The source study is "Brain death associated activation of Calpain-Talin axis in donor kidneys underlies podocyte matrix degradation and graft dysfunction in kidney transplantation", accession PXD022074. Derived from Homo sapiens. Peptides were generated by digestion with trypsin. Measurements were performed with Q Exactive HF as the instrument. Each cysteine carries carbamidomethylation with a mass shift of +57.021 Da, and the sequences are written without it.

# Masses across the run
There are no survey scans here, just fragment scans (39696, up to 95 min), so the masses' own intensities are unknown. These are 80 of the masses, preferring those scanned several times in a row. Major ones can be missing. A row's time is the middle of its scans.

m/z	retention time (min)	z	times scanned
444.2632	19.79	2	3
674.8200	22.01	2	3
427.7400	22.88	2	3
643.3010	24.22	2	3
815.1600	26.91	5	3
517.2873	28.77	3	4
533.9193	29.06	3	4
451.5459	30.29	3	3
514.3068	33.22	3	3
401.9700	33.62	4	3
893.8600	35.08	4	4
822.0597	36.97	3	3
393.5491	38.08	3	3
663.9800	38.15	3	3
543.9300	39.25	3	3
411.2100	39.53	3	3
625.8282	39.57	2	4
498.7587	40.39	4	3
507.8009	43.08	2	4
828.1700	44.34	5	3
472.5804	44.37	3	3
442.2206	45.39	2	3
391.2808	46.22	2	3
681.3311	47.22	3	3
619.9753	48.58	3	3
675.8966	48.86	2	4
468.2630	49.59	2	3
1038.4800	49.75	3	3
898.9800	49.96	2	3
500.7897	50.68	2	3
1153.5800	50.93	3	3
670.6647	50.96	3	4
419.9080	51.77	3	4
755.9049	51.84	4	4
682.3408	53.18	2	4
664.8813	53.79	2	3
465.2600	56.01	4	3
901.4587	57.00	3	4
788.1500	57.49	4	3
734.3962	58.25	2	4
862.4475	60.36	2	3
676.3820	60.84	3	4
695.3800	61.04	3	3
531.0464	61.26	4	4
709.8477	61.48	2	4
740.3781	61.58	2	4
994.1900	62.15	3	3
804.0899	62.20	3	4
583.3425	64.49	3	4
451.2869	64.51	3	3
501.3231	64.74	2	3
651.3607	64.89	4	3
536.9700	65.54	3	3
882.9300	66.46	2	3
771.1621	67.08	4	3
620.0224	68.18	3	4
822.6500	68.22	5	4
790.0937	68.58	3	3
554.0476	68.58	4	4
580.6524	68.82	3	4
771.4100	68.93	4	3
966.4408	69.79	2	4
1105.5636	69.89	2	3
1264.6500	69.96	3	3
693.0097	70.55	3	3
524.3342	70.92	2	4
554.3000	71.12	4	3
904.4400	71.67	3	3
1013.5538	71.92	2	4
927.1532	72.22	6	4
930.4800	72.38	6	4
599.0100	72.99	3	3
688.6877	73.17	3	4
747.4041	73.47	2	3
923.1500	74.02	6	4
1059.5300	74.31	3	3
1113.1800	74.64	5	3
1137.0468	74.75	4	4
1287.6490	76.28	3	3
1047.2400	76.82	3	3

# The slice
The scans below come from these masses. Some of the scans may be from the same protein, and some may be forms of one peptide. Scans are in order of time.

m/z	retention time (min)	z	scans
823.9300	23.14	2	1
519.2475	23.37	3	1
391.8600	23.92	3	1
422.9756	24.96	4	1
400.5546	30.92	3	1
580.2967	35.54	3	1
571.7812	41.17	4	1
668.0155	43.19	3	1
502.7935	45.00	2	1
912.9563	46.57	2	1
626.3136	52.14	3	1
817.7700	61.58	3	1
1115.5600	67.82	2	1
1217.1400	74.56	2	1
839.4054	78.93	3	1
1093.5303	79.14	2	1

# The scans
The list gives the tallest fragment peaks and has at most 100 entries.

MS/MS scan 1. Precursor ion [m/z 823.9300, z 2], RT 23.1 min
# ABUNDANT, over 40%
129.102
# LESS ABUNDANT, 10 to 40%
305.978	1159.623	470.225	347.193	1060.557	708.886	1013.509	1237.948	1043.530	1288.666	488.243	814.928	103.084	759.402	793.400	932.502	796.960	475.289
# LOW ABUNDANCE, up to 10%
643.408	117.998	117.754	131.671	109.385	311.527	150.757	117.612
Interpretation: ETKEVQTNELKAEK
P(correct): 99%
Source protein: Band 4.1-like protein 2 (EPB41L2, O43491)
Identified fragments: y1-H2O at 129.102 | y10 at 1159.623 | b4-H2O at 470.225 | y3 at 347.193 | y9 at 1060.557 | y12++ at 708.886 | y9-NH3 at 1043.530 | y11 at 1288.666 | b4 at 488.243 | parent-H2O++ at 814.928 | y13++ at 759.402 | y8 at 932.502 | y4 at 475.289

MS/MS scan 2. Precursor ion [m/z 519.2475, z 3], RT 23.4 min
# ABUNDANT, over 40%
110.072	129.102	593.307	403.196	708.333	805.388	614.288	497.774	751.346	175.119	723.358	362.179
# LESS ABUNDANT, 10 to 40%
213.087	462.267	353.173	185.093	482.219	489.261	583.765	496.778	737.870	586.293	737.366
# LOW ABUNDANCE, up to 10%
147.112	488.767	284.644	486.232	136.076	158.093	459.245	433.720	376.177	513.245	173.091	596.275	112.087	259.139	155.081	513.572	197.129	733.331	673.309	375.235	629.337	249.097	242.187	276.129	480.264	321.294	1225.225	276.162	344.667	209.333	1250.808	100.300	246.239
Interpretation: EAREQHPDMSVTR
P(correct): 99%
Source protein: Band 4.1-like protein 2 (EPB41L2, O43491)
Identified fragments: imm. H at 110.072 | y5 at 593.307 | y7++ at 403.196 | y6 at 708.333 | y7 at 805.388 | b5 at 614.288 | b6 at 751.346 | y1 at 175.119 | int PD at 213.087 | y4 at 462.267 | int PD-CO at 185.093 | b8++ at 482.219 | a5 at 586.293 | b4 at 486.232 | y1-NH3 at 158.093 | b6++ at 376.177 | parent-H2O+++ at 513.245 | a2 at 173.091 | b5-H2O at 596.275 | imm. R-NH3 at 112.087 | y2-NH3 at 259.139 | parent-NH3+++ at 513.572 | b6-H2O at 733.331 | y3 at 375.235

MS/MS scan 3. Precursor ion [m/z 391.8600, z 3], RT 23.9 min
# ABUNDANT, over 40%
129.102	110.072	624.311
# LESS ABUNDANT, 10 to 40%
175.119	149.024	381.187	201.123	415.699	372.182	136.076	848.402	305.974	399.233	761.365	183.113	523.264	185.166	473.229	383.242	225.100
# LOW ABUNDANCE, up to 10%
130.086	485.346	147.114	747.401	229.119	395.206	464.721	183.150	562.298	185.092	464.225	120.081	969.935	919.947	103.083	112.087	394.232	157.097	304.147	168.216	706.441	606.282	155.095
Interpretation: IDPSHTQGYR
P(correct): 99%
Source protein: Interleukin-6 receptor subunit beta (IL6ST, P40189)
Identified fragments: imm. H at 110.072 | y5 at 624.311 | y1 at 175.119 | y6++ at 381.187 | a2 at 201.123 | y7-H2O++ at 415.699 | y6-H2O++ at 372.182 | imm. Y at 136.076 | y7 at 848.402 | y6 at 761.365 | y4 at 523.264 | y8++ at 473.229 | int SH at 225.100 | b2 at 229.119 | y3 at 395.206 | y8-NH3++ at 464.721 | int PS at 185.092 | y8-H2O++ at 464.225 | imm. R-NH3 at 112.087 | int PS-CO at 157.097 | y5-NH3++ at 304.147

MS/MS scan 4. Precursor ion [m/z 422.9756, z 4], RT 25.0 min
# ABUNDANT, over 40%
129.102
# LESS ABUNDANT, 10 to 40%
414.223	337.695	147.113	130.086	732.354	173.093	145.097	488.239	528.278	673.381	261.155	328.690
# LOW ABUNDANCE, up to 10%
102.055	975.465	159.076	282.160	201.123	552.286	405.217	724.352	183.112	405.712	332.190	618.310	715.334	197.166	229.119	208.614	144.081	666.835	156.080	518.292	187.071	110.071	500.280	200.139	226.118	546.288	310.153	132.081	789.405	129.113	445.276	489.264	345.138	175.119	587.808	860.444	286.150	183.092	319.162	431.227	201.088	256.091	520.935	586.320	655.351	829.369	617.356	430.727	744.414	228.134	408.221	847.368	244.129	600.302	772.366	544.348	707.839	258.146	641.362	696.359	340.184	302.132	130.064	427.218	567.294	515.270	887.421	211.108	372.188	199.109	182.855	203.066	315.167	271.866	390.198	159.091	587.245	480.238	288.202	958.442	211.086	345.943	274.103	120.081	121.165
Interpretation: EKGMITVTDPDLIEK
P(correct): 90%
Source protein: Ubiquitin-like modifier-activating enzyme 6 (UBA6, A0AVT1)
Identified fragments: y1-H2O at 129.102 | y1 at 147.113 | y1-NH3 at 130.086 | b9++ at 488.239 | a1 at 102.055 | b9 at 975.465 | b8 at 860.444 | y5 at 617.356 | b8++ at 430.727 | b2 at 258.146 | y2-NH3++ at 130.064 | y9++ at 515.270 | b3 at 315.167 | b9-NH3 at 958.442

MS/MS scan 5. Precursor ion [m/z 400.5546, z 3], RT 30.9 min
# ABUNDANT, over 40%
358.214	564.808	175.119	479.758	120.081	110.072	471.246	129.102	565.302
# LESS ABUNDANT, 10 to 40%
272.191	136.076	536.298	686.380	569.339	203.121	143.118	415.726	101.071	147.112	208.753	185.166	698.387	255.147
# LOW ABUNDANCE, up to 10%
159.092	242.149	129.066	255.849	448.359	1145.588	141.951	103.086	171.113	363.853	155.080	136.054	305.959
Interpretation: AGLQDGDRVLR
P(correct): 99%
Source protein: Na(+)/H(+) exchange regulatory cofactor NHE-RF3 (PDZK1, Q5T2W1)
Identified fragments: y6++ at 358.214 | y10++ at 564.808 | y1 at 175.119 | y8++ at 479.758 | y8-NH3++ at 471.246 | y4++ at 272.191 | y9++ at 536.298 | int GL-CO at 143.118 | y7++ at 415.726 | a2 at 101.071 | y6-NH3 at 698.387 | b3 at 242.149 | b2 at 129.066 | int GL at 171.113

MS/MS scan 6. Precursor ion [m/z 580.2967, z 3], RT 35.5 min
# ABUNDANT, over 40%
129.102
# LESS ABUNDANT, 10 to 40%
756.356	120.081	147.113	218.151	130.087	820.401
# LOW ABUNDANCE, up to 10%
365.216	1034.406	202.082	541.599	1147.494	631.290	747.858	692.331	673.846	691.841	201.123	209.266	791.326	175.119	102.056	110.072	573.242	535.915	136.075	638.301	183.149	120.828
Interpretation: VKEDRFENNELFAK
P(correct): 99%
Source protein: Protein diaphanous homolog 1 (DIAPH1, O60610)
Identified fragments: y1-H2O at 129.102 | y12++ at 756.356 | imm. F at 120.081 | y1 at 147.113 | y2 at 218.151 | y1-NH3 at 130.087 | y13++ at 820.401 | y3 at 365.216 | b10++ at 631.290 | y11++ at 691.841 | y2-NH3 at 201.123 | imm. E at 102.056

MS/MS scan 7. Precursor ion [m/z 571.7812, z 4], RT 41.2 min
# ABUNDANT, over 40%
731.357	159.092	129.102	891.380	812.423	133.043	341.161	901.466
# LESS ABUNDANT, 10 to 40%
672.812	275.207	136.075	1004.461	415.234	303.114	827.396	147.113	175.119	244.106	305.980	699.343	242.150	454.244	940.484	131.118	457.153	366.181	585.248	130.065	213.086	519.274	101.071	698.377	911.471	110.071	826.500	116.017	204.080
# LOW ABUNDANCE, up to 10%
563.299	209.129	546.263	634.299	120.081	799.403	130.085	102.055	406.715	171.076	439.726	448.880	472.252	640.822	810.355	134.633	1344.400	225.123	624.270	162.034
Interpretation: IGLREENQPGWLCPDEDKK
P(correct): 99%
Source protein: Rho guanine nucleotide exchange factor 10-like protein (ARHGEF10L, Q9HCE6)
Identified fragments: y6 at 731.357 | imm. W at 159.092 | y1-H2O at 129.102 | y7 at 891.380 | b7 at 812.423 | imm. C(cam) at 133.043 | int PGW at 341.161 | y11++ at 672.812 | y2 at 275.207 | y8 at 1004.461 | y1 at 147.113 | int GW at 244.106 | int PGWL at 454.244 | b8 at 940.484 | int PDED at 457.153 | y6++ at 366.181 | int PDEDK at 585.248 | int PD at 213.086 | y4 at 519.274 | imm. Q at 101.071 | b6 at 698.377 | y5 at 634.299 | y1-NH3 at 130.085 | imm. E at 102.055 | b7++ at 406.715 | y11+++ at 448.880 | b11++ at 640.822

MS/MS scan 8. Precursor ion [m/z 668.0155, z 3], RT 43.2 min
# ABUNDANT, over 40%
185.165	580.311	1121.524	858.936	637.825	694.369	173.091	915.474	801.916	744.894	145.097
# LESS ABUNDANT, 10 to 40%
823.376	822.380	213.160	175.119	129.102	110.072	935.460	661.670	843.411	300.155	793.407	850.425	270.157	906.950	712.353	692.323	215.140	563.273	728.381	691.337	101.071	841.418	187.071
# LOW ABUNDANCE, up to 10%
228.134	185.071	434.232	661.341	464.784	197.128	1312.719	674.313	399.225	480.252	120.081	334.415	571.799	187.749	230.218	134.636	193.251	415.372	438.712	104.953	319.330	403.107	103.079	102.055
Interpretation: TALNNTLDLSNVREQASR
P(correct): 99%
Source protein: WASH complex subunit 5 (WASHC5, Q12768)
Identified fragments: y10++ at 580.311 | y15++ at 858.936 | y11++ at 637.825 | y12++ at 694.369 | b2 at 173.091 | y16++ at 915.474 | y14++ at 801.916 | y13++ at 744.894 | a2 at 145.097 | y1 at 175.119 | b8 at 843.411 | y14-NH3++ at 793.407 | y15-NH3++ at 850.425 | y16-NH3++ at 906.950 | int TL at 215.140 | b7 at 728.381 | imm. Q at 101.071 | int LN at 228.134 | int TL-H2O at 197.128 | y8++ at 480.252 | y10-NH3++ at 571.799 | imm. E at 102.055

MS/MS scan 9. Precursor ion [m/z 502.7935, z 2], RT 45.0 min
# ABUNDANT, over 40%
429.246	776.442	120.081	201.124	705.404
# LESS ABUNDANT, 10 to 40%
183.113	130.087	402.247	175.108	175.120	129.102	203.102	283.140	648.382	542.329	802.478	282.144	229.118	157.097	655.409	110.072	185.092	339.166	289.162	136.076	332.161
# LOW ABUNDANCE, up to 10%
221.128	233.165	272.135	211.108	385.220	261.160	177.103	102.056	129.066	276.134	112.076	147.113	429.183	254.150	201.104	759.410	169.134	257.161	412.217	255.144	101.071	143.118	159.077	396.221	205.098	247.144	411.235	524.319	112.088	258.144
Interpretation: TTFLLPGQK
P(correct): 99%
Source protein: Rho guanine nucleotide exchange factor 10-like protein (ARHGEF10L, Q9HCE6)
Identified fragments: y4 at 429.246 | imm. F at 120.081 | y1-NH3 at 130.087 | a2 at 175.108 | y1-H2O at 129.102 | b2 at 203.102 | int PGQ at 283.140 | y5 at 542.329 | y7 at 802.478 | y6 at 655.409 | b2-H2O at 185.092 | b3-H2O at 332.161 | y1 at 147.113 | y2-H2O at 257.161 | y4-NH3 at 412.217 | imm. Q at 101.071 | int LPGQ at 396.221 | y4-H2O at 411.235 | y2-NH3 at 258.144
Probable co-eluting peptide: EVAGFVLNR (2+), giving y1 at 175.120 | b2 at 229.118 | y2 at 289.162 | y3 at 402.247 | y5 at 648.382 | y6 at 705.404 | y7 at 776.442

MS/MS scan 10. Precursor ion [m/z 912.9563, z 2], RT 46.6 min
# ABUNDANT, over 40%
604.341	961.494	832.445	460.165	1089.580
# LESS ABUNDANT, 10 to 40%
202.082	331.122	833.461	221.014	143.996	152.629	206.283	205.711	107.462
Interpretation: NSEELYKEIDGVATTR
P(correct): 90%
Source protein: Receptor-type tyrosine-protein phosphatase delta (PTPRD, P23468)
Identified fragments: y6 at 604.341 | y9 at 961.494 | y8 at 832.445 | b4 at 460.165 | y10 at 1089.580 | b2 at 202.082 | b3 at 331.122

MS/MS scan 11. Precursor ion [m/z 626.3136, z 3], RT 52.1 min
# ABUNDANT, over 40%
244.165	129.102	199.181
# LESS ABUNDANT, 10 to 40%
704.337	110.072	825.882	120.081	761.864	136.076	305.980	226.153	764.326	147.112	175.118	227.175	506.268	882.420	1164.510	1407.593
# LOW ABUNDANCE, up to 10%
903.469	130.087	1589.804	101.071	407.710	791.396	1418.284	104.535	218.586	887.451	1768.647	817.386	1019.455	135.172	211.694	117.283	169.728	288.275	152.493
Interpretation: ILQDYRNPLMEMEPK
P(correct): 99%
Source protein: Rho guanine nucleotide exchange factor 10-like protein (ARHGEF10L, Q9HCE6)
Identified fragments: y2 at 244.165 | y1-H2O at 129.102 | a2 at 199.181 | y11++ at 704.337 | y13++ at 825.882 | y12++ at 761.864 | imm. Y at 136.076 | y2-H2O at 226.153 | y6 at 764.326 | y1 at 147.112 | b2 at 227.175 | y14++ at 882.420 | b7 at 903.469 | y1-NH3 at 130.087 | imm. Q at 101.071 | b13++ at 817.386

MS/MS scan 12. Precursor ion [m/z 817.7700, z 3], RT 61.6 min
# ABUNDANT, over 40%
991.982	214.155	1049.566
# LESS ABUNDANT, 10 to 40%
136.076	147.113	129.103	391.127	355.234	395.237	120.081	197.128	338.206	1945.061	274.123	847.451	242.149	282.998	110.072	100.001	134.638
Interpretation: QLLLCETLTETVYGDRGQLIK as its M+1 isotope
P(correct): 90%
Source protein: Rho guanine nucleotide exchange factor 10-like protein (ARHGEF10L, Q9HCE6)
Identified fragments: y17++ at 991.982 | a2 at 214.155 | y9 at 1049.566 | imm. Y at 136.076 | y1 at 147.113 | y1-H2O at 129.103 | int CET at 391.127 | b3 at 355.234 | b3-NH3 at 338.206 | y15++ at 847.451 | b2 at 242.149

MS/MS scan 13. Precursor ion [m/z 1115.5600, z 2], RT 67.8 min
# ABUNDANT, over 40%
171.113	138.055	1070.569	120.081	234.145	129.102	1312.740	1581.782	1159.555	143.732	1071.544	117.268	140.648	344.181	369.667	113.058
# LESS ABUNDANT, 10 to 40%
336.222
Interpretation: VAEWDSTEKIGDLFVASFSK as its M+1 isotope
P(correct): 60%
Source protein: Rho guanine nucleotide exchange factor 10-like protein (ARHGEF10L, Q9HCE6), if the peptide is right
Identified fragments: b2 at 171.113 | y10 at 1070.569 | imm. F at 120.081 | y2 at 234.145 | y1-H2O at 129.102 | b10 at 1159.555

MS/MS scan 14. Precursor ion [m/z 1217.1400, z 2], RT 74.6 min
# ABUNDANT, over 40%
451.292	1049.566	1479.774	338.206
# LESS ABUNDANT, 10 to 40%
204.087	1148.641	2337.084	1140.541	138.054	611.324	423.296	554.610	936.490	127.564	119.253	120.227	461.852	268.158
Interpretation: (pyro)-QLLLCETLTETVYGDRGQLIK
P(correct): 90%
Source protein: Rho guanine nucleotide exchange factor 10-like protein (ARHGEF10L, Q9HCE6)
Identified fragments: b4 at 451.292 | y9 at 1049.566 | y13 at 1479.774 | b3 at 338.206 | y10 at 1148.641 | b5 at 611.324 | a4 at 423.296 | b8-H2O at 936.490

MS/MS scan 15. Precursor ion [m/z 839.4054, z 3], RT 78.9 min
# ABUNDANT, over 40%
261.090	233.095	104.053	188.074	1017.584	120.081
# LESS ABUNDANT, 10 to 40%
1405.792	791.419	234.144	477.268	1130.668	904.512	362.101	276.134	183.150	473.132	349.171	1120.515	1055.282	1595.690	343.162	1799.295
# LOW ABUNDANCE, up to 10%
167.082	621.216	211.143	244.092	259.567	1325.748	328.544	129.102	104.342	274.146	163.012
Interpretation: MEMDDFNEVFQILLNTVKDSK
P(correct): 90%
Source protein: Protein diaphanous homolog 1 (DIAPH1, O60610)
Identified fragments: b2 at 261.090 | a2 at 233.095 | imm. M at 104.053 | y9 at 1017.584 | imm. F at 120.081 | y12 at 1405.792 | y7 at 791.419 | y2 at 234.144 | y4 at 477.268 | y10 at 1130.668 | y8 at 904.512 | int MDD at 362.101 | int FQ at 276.134 | y3 at 349.171 | b13-NH3 at 1595.690 | int NEV at 343.162 | int NE at 244.092 | y1-H2O at 129.102

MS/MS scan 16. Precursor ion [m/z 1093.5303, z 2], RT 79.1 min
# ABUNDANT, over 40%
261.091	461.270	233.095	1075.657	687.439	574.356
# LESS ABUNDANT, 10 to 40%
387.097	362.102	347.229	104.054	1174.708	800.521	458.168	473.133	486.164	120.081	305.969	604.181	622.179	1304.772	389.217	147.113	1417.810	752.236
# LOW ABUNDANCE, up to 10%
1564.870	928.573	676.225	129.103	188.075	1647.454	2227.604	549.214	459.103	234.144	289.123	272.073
Against scan 15, the neutral mass is about 330.15 Da lighter. The peaks in common include that scan's b2. Shifted by that mass: that scan's y7 to 461.270 (y4 here), y8 to 574.356 (y5 here), y9 to 687.439 (y6 here), y10 to 800.521 (y7 here), y12 to 1075.657 (y9 here).
Interpretation: MEMDDFNEVFQILLNTVK
P(correct): 99%
Source protein: Protein diaphanous homolog 1 (DIAPH1, O60610)
Identified fragments: b2 at 261.091 | y4 at 461.270 | a2 at 233.095 | y9 at 1075.657 | y6 at 687.439 | y5 at 574.356 | int MDD at 362.102 | y3 at 347.229 | imm. M at 104.054 | y10 at 1174.708 | y7 at 800.521 | imm. F at 120.081 | b5-H2O at 604.181 | b5 at 622.179 | int FQI at 389.217 | y1 at 147.113 | y12 at 1417.810 | y13 at 1564.870 | y8 at 928.573 | y1-H2O at 129.103

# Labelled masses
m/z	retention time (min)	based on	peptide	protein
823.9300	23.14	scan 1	ETKEVQTNELKAEK	EPB41L2
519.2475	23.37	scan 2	EAREQHPDMSVTR	EPB41L2
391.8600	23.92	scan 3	IDPSHTQGYR	IL6ST
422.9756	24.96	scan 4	EKGMITVTDPDLIEK	UBA6
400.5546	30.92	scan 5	AGLQDGDRVLR	PDZK1
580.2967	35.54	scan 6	VKEDRFENNELFAK	DIAPH1
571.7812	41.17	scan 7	IGLREENQPGWLCPDEDKK	ARHGEF10L
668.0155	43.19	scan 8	TALNNTLDLSNVREQASR	WASHC5
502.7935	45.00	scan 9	TTFLLPGQK	ARHGEF10L
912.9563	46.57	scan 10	NSEELYKEIDGVATTR	PTPRD
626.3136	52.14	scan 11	ILQDYRNPLMEMEPK	ARHGEF10L
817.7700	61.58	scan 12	QLLLCETLTETVYGDRGQLIK as its M+1 isotope	ARHGEF10L
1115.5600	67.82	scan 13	VAEWDSTEKIGDLFVASFSK as its M+1 isotope (uncertain)	ARHGEF10L, if the peptide is right
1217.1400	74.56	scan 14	(pyro)-QLLLCETLTETVYGDRGQLIK	ARHGEF10L
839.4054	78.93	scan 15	MEMDDFNEVFQILLNTVKDSK	DIAPH1
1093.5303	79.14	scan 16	MEMDDFNEVFQILLNTVK	DIAPH1

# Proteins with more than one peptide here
- Scans 1 and 2: 2 peptides of Band 4.1-like protein 2 (EPB41L2, O43491). These scans cover residues 193-206 and 978-990 of its 1005 residues.
- Scans 6, 15 and 16: 3 peptides of Protein diaphanous homolog 1 (DIAPH1, O60610). These scans cover residues 385-405 and 801-814 of its 1272 residues.
- Scans 7, 9, 11, 12 and 14: 4 peptides of Rho guanine nucleotide exchange factor 10-like protein (ARHGEF10L, Q9HCE6). These scans cover residues 338-352, 536-556, 755-773 and 1056-1064 of its 1279 residues. Scan 13 may belong here too.